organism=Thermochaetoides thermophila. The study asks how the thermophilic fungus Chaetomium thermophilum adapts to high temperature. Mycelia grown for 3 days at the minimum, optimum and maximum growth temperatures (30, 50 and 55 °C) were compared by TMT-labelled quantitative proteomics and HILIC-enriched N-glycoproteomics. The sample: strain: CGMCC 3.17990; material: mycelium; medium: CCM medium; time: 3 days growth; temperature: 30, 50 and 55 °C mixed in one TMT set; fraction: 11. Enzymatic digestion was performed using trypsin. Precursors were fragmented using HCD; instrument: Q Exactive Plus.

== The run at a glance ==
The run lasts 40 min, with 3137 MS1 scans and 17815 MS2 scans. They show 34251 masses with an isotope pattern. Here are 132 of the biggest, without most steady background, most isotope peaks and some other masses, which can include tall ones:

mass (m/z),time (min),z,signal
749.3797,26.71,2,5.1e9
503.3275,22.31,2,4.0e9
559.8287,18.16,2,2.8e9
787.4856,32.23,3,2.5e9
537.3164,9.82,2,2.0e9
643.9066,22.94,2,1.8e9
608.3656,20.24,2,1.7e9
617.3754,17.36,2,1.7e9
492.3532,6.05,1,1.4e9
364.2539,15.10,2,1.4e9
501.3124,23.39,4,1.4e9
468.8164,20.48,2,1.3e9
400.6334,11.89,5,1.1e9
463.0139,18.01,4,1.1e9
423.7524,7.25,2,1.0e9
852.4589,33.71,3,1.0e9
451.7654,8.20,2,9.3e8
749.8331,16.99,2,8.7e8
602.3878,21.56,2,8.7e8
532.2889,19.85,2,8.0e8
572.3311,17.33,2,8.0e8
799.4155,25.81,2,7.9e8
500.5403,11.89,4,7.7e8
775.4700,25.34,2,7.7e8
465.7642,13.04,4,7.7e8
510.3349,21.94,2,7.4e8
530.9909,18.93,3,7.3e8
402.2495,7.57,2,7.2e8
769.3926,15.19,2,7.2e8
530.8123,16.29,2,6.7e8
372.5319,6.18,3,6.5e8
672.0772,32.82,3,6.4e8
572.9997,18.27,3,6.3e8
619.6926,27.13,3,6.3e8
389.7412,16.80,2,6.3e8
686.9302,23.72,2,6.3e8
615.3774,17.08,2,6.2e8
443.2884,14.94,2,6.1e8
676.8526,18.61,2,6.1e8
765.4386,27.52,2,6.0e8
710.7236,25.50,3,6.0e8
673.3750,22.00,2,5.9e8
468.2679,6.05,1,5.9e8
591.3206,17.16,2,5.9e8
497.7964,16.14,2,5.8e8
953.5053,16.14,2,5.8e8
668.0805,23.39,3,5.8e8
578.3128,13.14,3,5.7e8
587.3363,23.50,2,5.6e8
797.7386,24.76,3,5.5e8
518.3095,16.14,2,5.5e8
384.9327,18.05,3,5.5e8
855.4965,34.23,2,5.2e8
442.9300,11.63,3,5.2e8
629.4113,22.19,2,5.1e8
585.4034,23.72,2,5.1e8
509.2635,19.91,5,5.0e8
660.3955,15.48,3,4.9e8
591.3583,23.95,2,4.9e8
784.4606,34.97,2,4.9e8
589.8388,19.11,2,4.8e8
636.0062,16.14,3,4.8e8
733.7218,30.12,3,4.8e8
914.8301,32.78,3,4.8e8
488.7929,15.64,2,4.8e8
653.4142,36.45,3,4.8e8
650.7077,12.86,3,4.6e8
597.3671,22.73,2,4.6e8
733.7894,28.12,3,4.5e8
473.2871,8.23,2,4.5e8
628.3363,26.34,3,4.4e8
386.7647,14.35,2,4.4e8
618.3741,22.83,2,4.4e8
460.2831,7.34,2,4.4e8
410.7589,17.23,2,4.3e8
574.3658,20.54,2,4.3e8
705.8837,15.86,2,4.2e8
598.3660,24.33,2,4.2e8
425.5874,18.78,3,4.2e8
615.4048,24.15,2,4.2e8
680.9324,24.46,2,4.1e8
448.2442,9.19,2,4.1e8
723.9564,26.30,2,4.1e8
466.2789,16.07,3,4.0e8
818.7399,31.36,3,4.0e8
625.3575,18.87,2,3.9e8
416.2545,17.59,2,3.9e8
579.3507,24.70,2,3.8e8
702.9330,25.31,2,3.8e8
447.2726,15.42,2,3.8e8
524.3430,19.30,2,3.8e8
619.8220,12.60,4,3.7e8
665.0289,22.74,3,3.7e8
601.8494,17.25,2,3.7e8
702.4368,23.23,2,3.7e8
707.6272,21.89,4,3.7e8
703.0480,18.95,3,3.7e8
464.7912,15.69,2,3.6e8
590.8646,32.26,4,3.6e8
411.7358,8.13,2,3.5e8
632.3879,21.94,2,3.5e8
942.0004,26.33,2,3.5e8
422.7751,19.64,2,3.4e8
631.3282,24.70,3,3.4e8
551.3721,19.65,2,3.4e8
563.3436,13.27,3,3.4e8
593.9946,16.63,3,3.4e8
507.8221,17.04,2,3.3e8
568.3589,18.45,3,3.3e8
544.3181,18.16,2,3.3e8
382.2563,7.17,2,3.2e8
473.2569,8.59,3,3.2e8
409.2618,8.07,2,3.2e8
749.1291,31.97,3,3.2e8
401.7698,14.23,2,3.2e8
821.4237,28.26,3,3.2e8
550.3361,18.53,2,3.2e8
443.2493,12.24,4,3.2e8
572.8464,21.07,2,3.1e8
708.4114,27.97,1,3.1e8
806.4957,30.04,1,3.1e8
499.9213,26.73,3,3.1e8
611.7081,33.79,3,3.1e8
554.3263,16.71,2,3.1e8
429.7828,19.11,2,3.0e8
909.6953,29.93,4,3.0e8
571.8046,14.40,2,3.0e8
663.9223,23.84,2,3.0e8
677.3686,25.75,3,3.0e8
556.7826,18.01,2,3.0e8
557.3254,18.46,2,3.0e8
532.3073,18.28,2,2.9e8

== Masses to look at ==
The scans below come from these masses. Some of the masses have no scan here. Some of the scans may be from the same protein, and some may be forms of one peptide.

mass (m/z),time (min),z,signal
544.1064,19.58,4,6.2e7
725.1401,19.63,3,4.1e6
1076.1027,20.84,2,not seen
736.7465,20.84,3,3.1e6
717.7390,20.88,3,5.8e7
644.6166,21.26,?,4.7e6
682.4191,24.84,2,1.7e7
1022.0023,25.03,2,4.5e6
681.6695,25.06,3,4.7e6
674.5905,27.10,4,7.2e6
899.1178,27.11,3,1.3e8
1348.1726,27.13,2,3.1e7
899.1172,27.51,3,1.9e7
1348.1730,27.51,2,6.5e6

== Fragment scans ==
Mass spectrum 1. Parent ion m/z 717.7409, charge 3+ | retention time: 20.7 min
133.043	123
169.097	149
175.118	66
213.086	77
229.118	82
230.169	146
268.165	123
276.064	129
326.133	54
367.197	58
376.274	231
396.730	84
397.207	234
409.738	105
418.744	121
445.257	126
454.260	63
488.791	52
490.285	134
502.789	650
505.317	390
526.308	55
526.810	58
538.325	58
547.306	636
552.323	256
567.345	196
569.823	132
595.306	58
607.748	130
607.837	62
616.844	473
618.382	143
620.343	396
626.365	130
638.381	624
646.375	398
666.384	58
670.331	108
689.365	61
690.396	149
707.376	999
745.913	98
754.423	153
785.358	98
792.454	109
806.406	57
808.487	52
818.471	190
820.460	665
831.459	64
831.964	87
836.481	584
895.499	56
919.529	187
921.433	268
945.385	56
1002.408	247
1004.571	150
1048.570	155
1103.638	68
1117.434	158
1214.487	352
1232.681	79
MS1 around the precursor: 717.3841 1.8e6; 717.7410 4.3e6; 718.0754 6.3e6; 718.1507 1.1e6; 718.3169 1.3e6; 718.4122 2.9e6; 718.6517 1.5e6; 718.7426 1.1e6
Peaks accounted for:
| m/z | ion |
|---|---|
| 376.274 | y1 |
| 505.317 | y2 |
| 620.343 | y3 |
| 707.376 | y4 |
| 820.460 | y5 |
| 919.529 | y6 |
| 1048.570 | y7 |
| 454.260 | b2 |
| 567.345 | b3 |
| 638.381 | b4 |
| 836.481 | b6 |
| 418.744 | b6^2 |
| 1004.571 | b8 |
| 502.789 | b8^2 |
| 1103.638 | b9 |
| 552.323 | b9^2 |
| 1232.681 | b10 |
| 616.844 | b10^2 |
| 666.384 | b11^2 |
| 689.365 | y4-H2O |
| 818.471 | b6-H2O |
| 409.738 | b6-H2O^2 |
| 607.837 | b10-H2O^2 |
| 808.487 | a6 |
| 169.097 | internal AP |
| 229.118 | internal VE |
| 268.165 | internal PAV |
| 367.197 | internal APTP |
| 397.207 | internal PAVE |
| 595.306 | internal PTPAVE |
| 230.169 | whole tag |
Ranking:
- (tmt)-HSIAPTPAVEVLSDEK(tmt)	0.99
From: NAD-specific glutamate dehydrogenase (CTHT_0027020, G0S6V6, Chaetomium thermophilum)

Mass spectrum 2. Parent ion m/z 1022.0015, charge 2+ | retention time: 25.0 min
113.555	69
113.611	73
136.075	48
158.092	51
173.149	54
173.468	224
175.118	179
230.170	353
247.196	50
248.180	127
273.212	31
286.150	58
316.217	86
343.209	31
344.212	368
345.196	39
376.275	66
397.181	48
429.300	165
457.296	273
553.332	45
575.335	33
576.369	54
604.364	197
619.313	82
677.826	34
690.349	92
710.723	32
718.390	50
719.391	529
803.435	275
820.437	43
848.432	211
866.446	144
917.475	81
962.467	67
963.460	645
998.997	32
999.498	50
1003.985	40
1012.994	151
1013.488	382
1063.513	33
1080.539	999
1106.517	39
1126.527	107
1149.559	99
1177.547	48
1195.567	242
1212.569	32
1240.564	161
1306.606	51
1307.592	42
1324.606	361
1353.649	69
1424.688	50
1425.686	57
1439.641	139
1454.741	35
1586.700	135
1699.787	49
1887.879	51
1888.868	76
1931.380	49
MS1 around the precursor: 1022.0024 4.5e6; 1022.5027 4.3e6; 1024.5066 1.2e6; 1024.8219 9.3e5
Peaks accounted for:
| m/z | ion |
|---|---|
| 175.118 | y1 |
| 619.313 | y5 |
| 690.349 | y6 |
| 803.435 | y7 |
| 917.475 | y8 |
| 1080.539 | y9 |
| 1195.567 | y10 |
| 1324.606 | y11 |
| 1439.641 | y12 |
| 1586.700 | y13 |
| 1699.787 | y14 |
| 344.212 | b1 |
| 457.296 | b2 |
| 604.364 | b3 |
| 719.391 | b4 |
| 848.432 | b5 |
| 963.460 | b6 |
| 1126.527 | b7 |
| 1240.564 | b8 |
| 1353.649 | b9 |
| 1424.688 | b10 |
| 158.092 | y1-NH3 |
| 286.150 | y2-NH3 |
| 1063.513 | y9-NH3 |
| 1177.547 | y10-H2O |
| 1306.606 | y11-H2O |
| 1307.592 | y11-NH3 |
| 316.217 | a1 |
| 429.300 | a2 |
| 576.369 | a3 |
| 820.437 | a5 |
| 1212.569 | a8 |
| 1012.994 | precursor-H2O^2 |
| 1013.488 | precursor-NH3^2 |
| 136.075 | imm(Y) |
| 230.170 | whole tag |
| 1425.686 | b10 M+1 |
Ranking:
- (tmt)-NLFDEN(deam)YNLASTQQR	0.99
From: NAD-specific glutamate dehydrogenase (CTHT_0027020, G0S6V6, Chaetomium thermophilum)

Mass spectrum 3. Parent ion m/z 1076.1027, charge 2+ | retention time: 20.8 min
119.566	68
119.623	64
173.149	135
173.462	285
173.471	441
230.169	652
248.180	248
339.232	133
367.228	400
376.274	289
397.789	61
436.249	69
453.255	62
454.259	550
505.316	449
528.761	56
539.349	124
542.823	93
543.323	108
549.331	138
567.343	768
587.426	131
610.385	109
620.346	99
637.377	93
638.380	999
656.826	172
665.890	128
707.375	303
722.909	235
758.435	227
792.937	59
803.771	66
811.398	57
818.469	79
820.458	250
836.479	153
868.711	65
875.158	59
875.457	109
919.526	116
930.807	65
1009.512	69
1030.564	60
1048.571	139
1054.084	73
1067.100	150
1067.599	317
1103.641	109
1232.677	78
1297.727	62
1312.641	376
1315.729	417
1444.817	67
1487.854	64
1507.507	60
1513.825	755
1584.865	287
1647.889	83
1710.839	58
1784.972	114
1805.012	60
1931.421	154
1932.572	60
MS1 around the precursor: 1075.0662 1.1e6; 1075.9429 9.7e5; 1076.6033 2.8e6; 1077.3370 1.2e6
The same neutral mass as scan 1, at another charge and at about the same time. The peaks in common include scan 1's b10, y1, y2, y3, y4, y5, y6 and y7.
Peaks accounted for:
| m/z | ion |
|---|---|
| 376.274 | y1 |
| 505.316 | y2 |
| 620.346 | y3 |
| 707.375 | y4 |
| 820.458 | y5 |
| 919.526 | y6 |
| 1048.571 | y7 |
| 1315.729 | y10 |
| 1513.825 | y12 |
| 1584.865 | y13 |
| 792.937 | y13^2 |
| 1784.972 | y15 |
| 367.228 | b1 |
| 454.259 | b2 |
| 567.343 | b3 |
| 638.380 | b4 |
| 836.479 | b6 |
| 1103.641 | b9 |
| 1232.677 | b10 |
| 1444.817 | b12 |
| 1030.564 | y7-H2O |
| 1297.727 | y10-H2O |
| 436.249 | b2-H2O |
| 549.331 | b3-H2O |
| 818.469 | b6-H2O |
| 543.323 | b9-H2O^2 |
| 339.232 | a1 |
| 539.349 | a3 |
| 610.385 | a4 |
| 1067.100 | precursor-H2O^2 |
| 1067.599 | precursor-NH3^2 |
| 230.169 | whole tag |
Ranking:
- (tmt)-HSIAPTPAVEVLSDEK(tmt)	0.99
From: NAD-specific glutamate dehydrogenase (CTHT_0027020, G0S6V6, Chaetomium thermophilum)

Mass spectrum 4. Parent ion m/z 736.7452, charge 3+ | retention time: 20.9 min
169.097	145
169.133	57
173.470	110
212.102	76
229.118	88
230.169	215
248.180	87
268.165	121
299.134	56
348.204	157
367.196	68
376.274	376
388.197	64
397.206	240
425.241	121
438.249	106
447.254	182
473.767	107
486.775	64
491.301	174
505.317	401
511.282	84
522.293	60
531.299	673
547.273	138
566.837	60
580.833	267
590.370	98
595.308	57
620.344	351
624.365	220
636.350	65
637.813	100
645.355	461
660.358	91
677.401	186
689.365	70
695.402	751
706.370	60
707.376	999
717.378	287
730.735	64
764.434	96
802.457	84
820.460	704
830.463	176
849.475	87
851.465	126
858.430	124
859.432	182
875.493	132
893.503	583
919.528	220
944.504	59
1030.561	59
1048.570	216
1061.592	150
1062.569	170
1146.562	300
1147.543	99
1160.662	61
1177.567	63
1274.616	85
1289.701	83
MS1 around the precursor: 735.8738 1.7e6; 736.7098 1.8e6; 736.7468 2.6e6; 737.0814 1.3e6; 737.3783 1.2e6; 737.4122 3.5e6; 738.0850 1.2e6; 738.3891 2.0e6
Relative to scan 1, the neutral mass is about 57.01 Da heavier. The peaks in common include that scan's y1, y2, y3, y4, y5, y6 and y7. Moved by the same mass, divided by the ion's charge: scan 1's b2 to 511.282, b3 to 624.365, b4 to 695.402, b6 to 893.503, b6^2 to 447.254.
Peaks accounted for:
| m/z | ion |
|---|---|
| 376.274 | y1 |
| 505.317 | y2 |
| 620.344 | y3 |
| 707.376 | y4 |
| 820.460 | y5 |
| 919.528 | y6 |
| 1048.570 | y7 |
| 849.475 | y14^2 |
| 511.282 | b2 |
| 624.365 | b3 |
| 695.402 | b4 |
| 348.204 | b4^2 |
| 893.503 | b6 |
| 447.254 | b6^2 |
| 1061.592 | b8 |
| 531.299 | b8^2 |
| 1160.662 | b9 |
| 580.833 | b9^2 |
| 1289.701 | b10 |
| 645.355 | b10^2 |
| 689.365 | y4-H2O |
| 1030.561 | y7-H2O |
| 875.493 | b6-H2O |
| 438.249 | b6-H2O^2 |
| 486.775 | b7-H2O^2 |
| 522.293 | b8-H2O^2 |
| 636.350 | b10-H2O^2 |
| 730.735 | precursor-H2O^3 |
| 169.097 | internal AP |
| 229.118 | internal VE |
| 268.165 | internal PAV |
| 367.196 | internal APTP |
| 397.206 | internal PAVE |
| 595.308 | internal PTPAVE |
| 230.169 | whole tag |
Ranking:
- (tmt)-H(cam)SIAPTPAVEVLSDEK(tmt)	0.75
- other	0.25
From: NAD-specific glutamate dehydrogenase (CTHT_0027020, G0S6V6, Chaetomium thermophilum), if the peptide is right

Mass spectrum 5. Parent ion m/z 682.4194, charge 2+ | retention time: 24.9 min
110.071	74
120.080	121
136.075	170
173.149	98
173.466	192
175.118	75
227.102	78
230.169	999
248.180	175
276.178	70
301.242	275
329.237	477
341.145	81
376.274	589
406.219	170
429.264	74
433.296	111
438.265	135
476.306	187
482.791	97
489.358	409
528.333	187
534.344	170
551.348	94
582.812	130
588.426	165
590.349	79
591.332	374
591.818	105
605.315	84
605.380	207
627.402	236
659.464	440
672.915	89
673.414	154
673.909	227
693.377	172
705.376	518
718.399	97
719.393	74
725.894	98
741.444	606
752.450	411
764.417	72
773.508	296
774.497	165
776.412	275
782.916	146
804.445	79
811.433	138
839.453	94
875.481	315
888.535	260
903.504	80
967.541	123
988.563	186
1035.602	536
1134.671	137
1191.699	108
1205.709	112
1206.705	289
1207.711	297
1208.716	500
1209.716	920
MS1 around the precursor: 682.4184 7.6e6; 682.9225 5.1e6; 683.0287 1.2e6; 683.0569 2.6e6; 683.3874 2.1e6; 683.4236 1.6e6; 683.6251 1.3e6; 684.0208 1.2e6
Peaks accounted for:
| m/z | ion |
|---|---|
| 376.274 | y1 |
| 489.358 | y2 |
| 588.426 | y3 |
| 659.464 | y4 |
| 773.508 | y5 |
| 888.535 | y6 |
| 1035.602 | y7 |
| 329.237 | b1 |
| 476.306 | b2 |
| 591.332 | b3 |
| 705.376 | b4 |
| 776.412 | b5 |
| 875.481 | b6 |
| 988.563 | b7 |
| 301.242 | a1 |
| 673.414 | precursor-H2O^2 |
| 673.909 | precursor-NH3^2 |
| 120.080 | imm(F) |
| 230.169 | whole tag |
Ranking:
- (tmt)-VFN(deam)NAVLK(tmt)	0.50
- (tmt)-VFNN(deam)AVLK(tmt)	0.45
The site of the modification is ambiguous.
From: NAD-specific glutamate dehydrogenase (CTHT_0027020, G0S6V6, Chaetomium thermophilum)

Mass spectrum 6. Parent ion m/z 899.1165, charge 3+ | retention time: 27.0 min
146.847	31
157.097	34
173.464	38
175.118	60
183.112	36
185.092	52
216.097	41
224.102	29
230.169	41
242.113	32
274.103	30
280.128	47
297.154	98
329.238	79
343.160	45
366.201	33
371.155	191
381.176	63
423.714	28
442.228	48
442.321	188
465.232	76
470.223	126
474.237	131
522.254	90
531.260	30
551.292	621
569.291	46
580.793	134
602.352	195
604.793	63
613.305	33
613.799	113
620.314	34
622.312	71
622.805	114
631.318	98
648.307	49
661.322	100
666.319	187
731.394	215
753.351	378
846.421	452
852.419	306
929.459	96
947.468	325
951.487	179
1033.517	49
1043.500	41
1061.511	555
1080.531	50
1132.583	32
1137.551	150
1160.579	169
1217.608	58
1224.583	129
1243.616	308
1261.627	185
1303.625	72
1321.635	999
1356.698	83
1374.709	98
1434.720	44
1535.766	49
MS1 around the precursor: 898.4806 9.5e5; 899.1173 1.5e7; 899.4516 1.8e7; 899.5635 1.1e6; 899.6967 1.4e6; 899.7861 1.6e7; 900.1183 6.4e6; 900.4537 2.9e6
Peaks accounted for:
| m/z | ion |
|---|---|
| 175.118 | y1 |
| 551.292 | y5 |
| 666.319 | y6 |
| 753.351 | y7 |
| 852.419 | y8 |
| 951.487 | y9 |
| 1080.531 | y10 |
| 1137.551 | y11 |
| 1224.583 | y12 |
| 1321.635 | y13 |
| 661.322 | y13^2 |
| 1434.720 | y14 |
| 1535.766 | y15 |
| 329.238 | b1 |
| 442.321 | b2 |
| 602.352 | b3 |
| 731.394 | b4 |
| 846.421 | b5 |
| 947.468 | b6 |
| 1061.511 | b7 |
| 1160.579 | b8 |
| 1261.627 | b9 |
| 1374.709 | b10 |
| 648.307 | y6-H2O |
| 1303.625 | y13-H2O |
| 929.459 | b6-H2O |
| 1043.500 | b7-H2O |
| 1243.616 | b9-H2O |
| 1356.698 | b10-H2O |
| 1033.517 | a7 |
| 1132.583 | a8 |
| 157.097 | internal PS-CO |
| 185.092 | internal PS |
| 216.097 | internal TN |
| 224.102 | internal PSG-H2O |
| 242.113 | internal PSG |
| 274.103 | internal SGE |
| 371.155 | internal PSGE |
| 470.223 | internal PSGEV |
| 569.291 | internal PSGEVV |
| 230.169 | whole tag |
Ranking:
- (tmt)-VLC(cam)EDTNVTLPSGEVVSN(deam)GTAFR	0.99
From: NAD-specific glutamate dehydrogenase (CTHT_0027020, G0S6V6, Chaetomium thermophilum)

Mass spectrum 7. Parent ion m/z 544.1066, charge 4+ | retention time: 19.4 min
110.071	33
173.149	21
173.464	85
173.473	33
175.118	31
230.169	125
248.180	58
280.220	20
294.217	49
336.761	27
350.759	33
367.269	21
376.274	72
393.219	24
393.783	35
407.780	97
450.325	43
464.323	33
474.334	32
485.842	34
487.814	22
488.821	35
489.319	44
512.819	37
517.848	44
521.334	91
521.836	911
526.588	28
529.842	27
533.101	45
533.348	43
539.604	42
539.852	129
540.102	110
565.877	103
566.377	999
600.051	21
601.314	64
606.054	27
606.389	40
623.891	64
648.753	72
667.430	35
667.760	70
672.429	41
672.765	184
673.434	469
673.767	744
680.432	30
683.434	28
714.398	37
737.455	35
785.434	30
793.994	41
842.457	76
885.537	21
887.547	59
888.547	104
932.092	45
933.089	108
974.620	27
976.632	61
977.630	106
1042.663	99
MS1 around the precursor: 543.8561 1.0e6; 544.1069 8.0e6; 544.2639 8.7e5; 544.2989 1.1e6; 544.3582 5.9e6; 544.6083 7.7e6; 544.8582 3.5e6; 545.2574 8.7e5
Peaks accounted for:
| m/z | ion |
|---|---|
| 376.274 | y1 |
| 367.269 | y2^2 |
| 474.334 | y4^2 |
| 517.848 | y5^2 |
| 566.377 | y6^2 |
| 623.891 | y7^2 |
| 680.432 | y8^2 |
| 737.455 | y9^2 |
| 793.994 | y10^2 |
| 294.217 | b1^2 |
| 350.759 | b2^2 |
| 407.780 | b3^2 |
| 464.323 | b4^2 |
| 1042.663 | b5 |
| 521.836 | b5^2 |
| 600.051 | b10^3 |
| 539.604 | precursor-H2O^4 |
| 539.852 | precursor-NH3^4 |
| 230.169 | whole tag |
| 540.102 | precursor-NH3^4 M+1 |
Ranking:
- (tmt)-K(tmt)LNLDPSTIK(tmt)K(tmt)	0.99
From: NAD-specific glutamate dehydrogenase (CTHT_0027020, G0S6V6, Chaetomium thermophilum)

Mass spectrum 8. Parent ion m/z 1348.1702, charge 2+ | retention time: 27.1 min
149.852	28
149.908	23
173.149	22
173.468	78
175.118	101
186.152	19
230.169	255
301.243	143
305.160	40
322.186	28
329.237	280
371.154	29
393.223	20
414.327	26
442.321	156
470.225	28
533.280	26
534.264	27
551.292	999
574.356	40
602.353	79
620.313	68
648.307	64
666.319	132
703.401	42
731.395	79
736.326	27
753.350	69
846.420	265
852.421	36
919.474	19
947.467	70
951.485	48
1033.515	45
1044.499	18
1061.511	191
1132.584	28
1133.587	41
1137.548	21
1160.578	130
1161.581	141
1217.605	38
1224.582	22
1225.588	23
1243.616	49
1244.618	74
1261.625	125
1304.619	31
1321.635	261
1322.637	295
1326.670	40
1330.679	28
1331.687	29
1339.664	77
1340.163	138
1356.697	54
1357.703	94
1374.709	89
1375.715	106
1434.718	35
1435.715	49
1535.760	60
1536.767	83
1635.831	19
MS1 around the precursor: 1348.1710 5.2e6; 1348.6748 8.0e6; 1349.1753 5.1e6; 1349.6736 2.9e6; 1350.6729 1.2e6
Same neutral mass as scan 6, at another charge and at about the same time. Recurring here: that scan's y7, y8, y9, y11, y12, y13, y14 and y15.
Peaks accounted for:
| m/z | ion |
|---|---|
| 175.118 | y1 |
| 322.186 | y2 |
| 393.223 | y3 |
| 551.292 | y5 |
| 666.319 | y6 |
| 753.350 | y7 |
| 852.421 | y8 |
| 951.485 | y9 |
| 1137.548 | y11 |
| 1224.582 | y12 |
| 1321.635 | y13 |
| 1434.718 | y14 |
| 1535.760 | y15 |
| 329.237 | b1 |
| 442.321 | b2 |
| 602.353 | b3 |
| 731.395 | b4 |
| 846.420 | b5 |
| 947.467 | b6 |
| 1061.511 | b7 |
| 1160.578 | b8 |
| 1261.625 | b9 |
| 1374.709 | b10 |
| 305.160 | y2-NH3 |
| 533.280 | y5-H2O |
| 534.264 | y5-NH3 |
| 648.307 | y6-H2O |
| 736.326 | y7-NH3 |
| 1304.619 | y13-NH3 |
| 1243.616 | b9-H2O |
| 1356.697 | b10-H2O |
| 301.243 | a1 |
| 414.327 | a2 |
| 574.356 | a3 |
| 703.401 | a4 |
| 919.474 | a6 |
| 1033.515 | a7 |
| 1132.584 | a8 |
| 1339.664 | precursor-NH3^2 |
| 371.154 | internal PSGE |
| 470.225 | internal PSGEV |
| 230.169 | whole tag |
| 1161.581 | b8 M+1 |
| 1225.588 | y12 M+1 |
| 1244.618 | b9-H2O M+1 |
| 1322.637 | y13 M+1 |
| 1340.163 | precursor-NH3^2 M+1 |
| 1375.715 | b10 M+1 |
| 1435.715 | y14 M+1 |
| 1536.767 | y15 M+1 |
Ranking:
- (tmt)-VLC(cam)EDTNVTLPSGEVVSN(deam)GTAFR	0.99
From: NAD-specific glutamate dehydrogenase (CTHT_0027020, G0S6V6, Chaetomium thermophilum)

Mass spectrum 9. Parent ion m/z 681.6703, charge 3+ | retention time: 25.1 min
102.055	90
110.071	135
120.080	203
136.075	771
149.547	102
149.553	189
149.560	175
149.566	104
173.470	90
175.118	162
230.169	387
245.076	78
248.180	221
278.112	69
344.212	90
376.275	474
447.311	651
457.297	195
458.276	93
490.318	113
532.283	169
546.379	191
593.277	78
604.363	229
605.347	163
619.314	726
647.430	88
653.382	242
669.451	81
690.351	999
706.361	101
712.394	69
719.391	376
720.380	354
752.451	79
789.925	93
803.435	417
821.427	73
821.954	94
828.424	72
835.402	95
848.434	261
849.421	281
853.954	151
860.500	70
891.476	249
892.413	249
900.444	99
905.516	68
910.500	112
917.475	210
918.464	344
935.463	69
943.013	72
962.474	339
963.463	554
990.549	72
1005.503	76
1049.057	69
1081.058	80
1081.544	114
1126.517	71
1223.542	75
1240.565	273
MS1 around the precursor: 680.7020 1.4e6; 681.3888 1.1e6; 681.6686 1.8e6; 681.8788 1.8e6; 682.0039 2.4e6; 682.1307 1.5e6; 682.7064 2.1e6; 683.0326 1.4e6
Same neutral mass as scan 2, in a different charge state and at about the same time. The peaks in common include scan 2's b6, b7, b8, y1, y5, y6, y7 and y8.
Peaks accounted for:
| m/z | ion |
|---|---|
| 175.118 | y1 |
| 532.283 | y4 |
| 619.314 | y5 |
| 690.351 | y6 |
| 803.435 | y7 |
| 917.475 | y8 |
| 344.212 | b1 |
| 457.297 | b2 |
| 604.363 | b3 |
| 719.391 | b4 |
| 848.434 | b5 |
| 963.463 | b6 |
| 1126.517 | b7 |
| 1240.565 | b8 |
| 900.444 | y8-NH3 |
| 1223.542 | b8-NH3 |
| 935.463 | a6 |
| 245.076 | internal DE |
| 278.112 | internal YN |
| 102.055 | imm(E) |
| 120.080 | imm(F) |
| 136.075 | imm(Y) |
| 230.169 | whole tag |
Ranking:
- (tmt)-NLFDEN(deam)YNLASTQQR	0.80
- (tmt)-NLFDENYN(deam)LASTQQR	0.15
The site of the modification is ambiguous.
From: NAD-specific glutamate dehydrogenase (CTHT_0027020, G0S6V6, Chaetomium thermophilum)

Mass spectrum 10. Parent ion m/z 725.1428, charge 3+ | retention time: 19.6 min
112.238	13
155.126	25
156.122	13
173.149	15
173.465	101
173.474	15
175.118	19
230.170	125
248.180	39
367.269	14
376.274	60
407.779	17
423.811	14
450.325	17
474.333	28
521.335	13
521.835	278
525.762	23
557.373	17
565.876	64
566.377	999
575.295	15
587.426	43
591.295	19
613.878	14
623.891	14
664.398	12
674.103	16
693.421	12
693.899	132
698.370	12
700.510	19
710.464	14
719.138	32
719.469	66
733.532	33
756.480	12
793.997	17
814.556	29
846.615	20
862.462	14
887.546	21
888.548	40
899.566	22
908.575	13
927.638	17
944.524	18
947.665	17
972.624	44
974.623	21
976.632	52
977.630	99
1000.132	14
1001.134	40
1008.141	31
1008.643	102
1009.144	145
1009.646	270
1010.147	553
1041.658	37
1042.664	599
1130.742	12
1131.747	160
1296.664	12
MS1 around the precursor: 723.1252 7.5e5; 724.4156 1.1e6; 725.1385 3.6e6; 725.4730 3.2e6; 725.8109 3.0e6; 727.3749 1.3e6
Same neutral mass as scan 7, in a different charge state and at about the same time. Shared peaks include scan 7's b5, b5^2, y1, y2^2, y4^2, y6^2, y7^2 and y10^2.
Peaks accounted for:
| m/z | ion |
|---|---|
| 376.274 | y1 |
| 733.532 | y2 |
| 367.269 | y2^2 |
| 846.615 | y3 |
| 423.811 | y3^2 |
| 947.665 | y4 |
| 474.333 | y4^2 |
| 1131.747 | y6 |
| 566.377 | y6^2 |
| 623.891 | y7^2 |
| 793.997 | y10^2 |
| 587.426 | b1 |
| 700.510 | b2 |
| 814.556 | b3 |
| 407.779 | b3^2 |
| 927.638 | b4 |
| 1042.664 | b5 |
| 521.835 | b5^2 |
| 613.878 | b7^2 |
| 664.398 | b8^2 |
| 899.566 | b10^2 |
| 557.373 | y6-H2O^2 |
| 719.138 | precursor-H2O^3 |
| 719.469 | precursor-NH3^3 |
| 756.480 | internal PSTIK(tmt) |
| 230.170 | whole tag |
Ranking:
- (tmt)-K(tmt)LNLDPSTIK(tmt)K(tmt)	0.99
From: NAD-specific glutamate dehydrogenase (CTHT_0027020, G0S6V6, Chaetomium thermophilum)

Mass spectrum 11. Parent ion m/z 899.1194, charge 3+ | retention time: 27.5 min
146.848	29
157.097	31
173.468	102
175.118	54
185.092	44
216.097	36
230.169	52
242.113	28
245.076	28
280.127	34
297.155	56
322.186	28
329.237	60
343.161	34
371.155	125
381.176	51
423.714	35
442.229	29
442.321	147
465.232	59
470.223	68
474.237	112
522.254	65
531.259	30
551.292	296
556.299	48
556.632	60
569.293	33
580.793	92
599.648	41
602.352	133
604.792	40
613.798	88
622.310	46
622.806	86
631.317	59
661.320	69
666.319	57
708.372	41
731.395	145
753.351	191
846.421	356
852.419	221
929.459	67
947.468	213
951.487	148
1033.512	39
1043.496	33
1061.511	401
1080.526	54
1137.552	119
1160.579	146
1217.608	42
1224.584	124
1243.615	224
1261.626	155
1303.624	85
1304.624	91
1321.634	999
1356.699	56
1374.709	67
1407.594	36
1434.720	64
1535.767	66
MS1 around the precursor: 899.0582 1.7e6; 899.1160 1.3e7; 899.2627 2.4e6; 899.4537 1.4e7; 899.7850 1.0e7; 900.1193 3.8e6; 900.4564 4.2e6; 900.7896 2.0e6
The same precursor as scan 6. The peaks in common include that scan's y9, y10, y11, y12, y13, y13^2, y14 and y15.
Peaks accounted for:
| m/z | ion |
|---|---|
| 175.118 | y1 |
| 322.186 | y2 |
| 551.292 | y5 |
| 666.319 | y6 |
| 753.351 | y7 |
| 852.419 | y8 |
| 951.487 | y9 |
| 1080.526 | y10 |
| 1137.552 | y11 |
| 1224.584 | y12 |
| 1321.634 | y13 |
| 661.320 | y13^2 |
| 1434.720 | y14 |
| 1535.767 | y15 |
| 329.237 | b1 |
| 442.321 | b2 |
| 602.352 | b3 |
| 731.395 | b4 |
| 846.421 | b5 |
| 947.468 | b6 |
| 1061.511 | b7 |
| 1160.579 | b8 |
| 1261.626 | b9 |
| 1374.709 | b10 |
| 1303.624 | y13-H2O |
| 929.459 | b6-H2O |
| 1043.496 | b7-H2O |
| 1243.615 | b9-H2O |
| 1356.699 | b10-H2O |
| 1033.512 | a7 |
| 157.097 | internal PS-CO |
| 185.092 | internal PS |
| 216.097 | internal TN |
| 242.113 | internal PSG |
| 245.076 | internal ED |
| 371.155 | internal PSGE |
| 470.223 | internal PSGEV |
| 569.293 | internal PSGEVV |
| 230.169 | whole tag |
| 1304.624 | y13-H2O M+1 |
Ranking:
- (tmt)-VLC(cam)EDTNVTLPSGEVVSN(deam)GTAFR	0.99
From: NAD-specific glutamate dehydrogenase (CTHT_0027020, G0S6V6, Chaetomium thermophilum)

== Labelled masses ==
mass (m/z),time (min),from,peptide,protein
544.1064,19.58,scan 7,(tmt)-K(tmt)LNLDPSTIK(tmt)K(tmt),NAD-specific glutamate dehydrogenase (G0S6V6)
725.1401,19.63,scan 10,(tmt)-K(tmt)LNLDPSTIK(tmt)K(tmt),NAD-specific glutamate dehydrogenase (G0S6V6)
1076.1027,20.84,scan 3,(tmt)-HSIAPTPAVEVLSDEK(tmt),NAD-specific glutamate dehydrogenase (G0S6V6)
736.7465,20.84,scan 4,(tmt)-H(cam)SIAPTPAVEVLSDEK(tmt) (uncertain),"NAD-specific glutamate dehydrogenase (G0S6V6), if the peptide is right"
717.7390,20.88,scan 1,(tmt)-HSIAPTPAVEVLSDEK(tmt),NAD-specific glutamate dehydrogenase (G0S6V6)
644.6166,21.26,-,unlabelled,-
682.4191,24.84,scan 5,(tmt)-VFN(deam)NAVLK(tmt) (site uncertain),NAD-specific glutamate dehydrogenase (G0S6V6)
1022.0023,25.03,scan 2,(tmt)-NLFDEN(deam)YNLASTQQR,NAD-specific glutamate dehydrogenase (G0S6V6)
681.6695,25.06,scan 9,(tmt)-NLFDEN(deam)YNLASTQQR (site uncertain),NAD-specific glutamate dehydrogenase (G0S6V6)
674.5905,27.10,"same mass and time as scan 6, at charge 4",(tmt)-VLC(cam)EDTNVTLPSGEVVSN(deam)GTAFR,NAD-specific glutamate dehydrogenase (G0S6V6)
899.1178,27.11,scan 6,(tmt)-VLC(cam)EDTNVTLPSGEVVSN(deam)GTAFR,NAD-specific glutamate dehydrogenase (G0S6V6)
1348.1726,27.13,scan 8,(tmt)-VLC(cam)EDTNVTLPSGEVVSN(deam)GTAFR,NAD-specific glutamate dehydrogenase (G0S6V6)
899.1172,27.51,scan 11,(tmt)-VLC(cam)EDTNVTLPSGEVVSN(deam)GTAFR,NAD-specific glutamate dehydrogenase (G0S6V6)
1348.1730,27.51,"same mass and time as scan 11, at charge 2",(tmt)-VLC(cam)EDTNVTLPSGEVVSN(deam)GTAFR,NAD-specific glutamate dehydrogenase (G0S6V6)

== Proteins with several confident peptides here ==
- Scans 1, 2, 3, 5, 6, 7, 8, 9, 10 and 11: 5 peptides of NAD-specific glutamate dehydrogenase (CTHT_0027020, G0S6V6, Chaetomium thermophilum). These scans cover residues 504-519, 542-549, 621-635, 759-769 and 837-859 of its 1103 residues. Scan 4 may belong here too.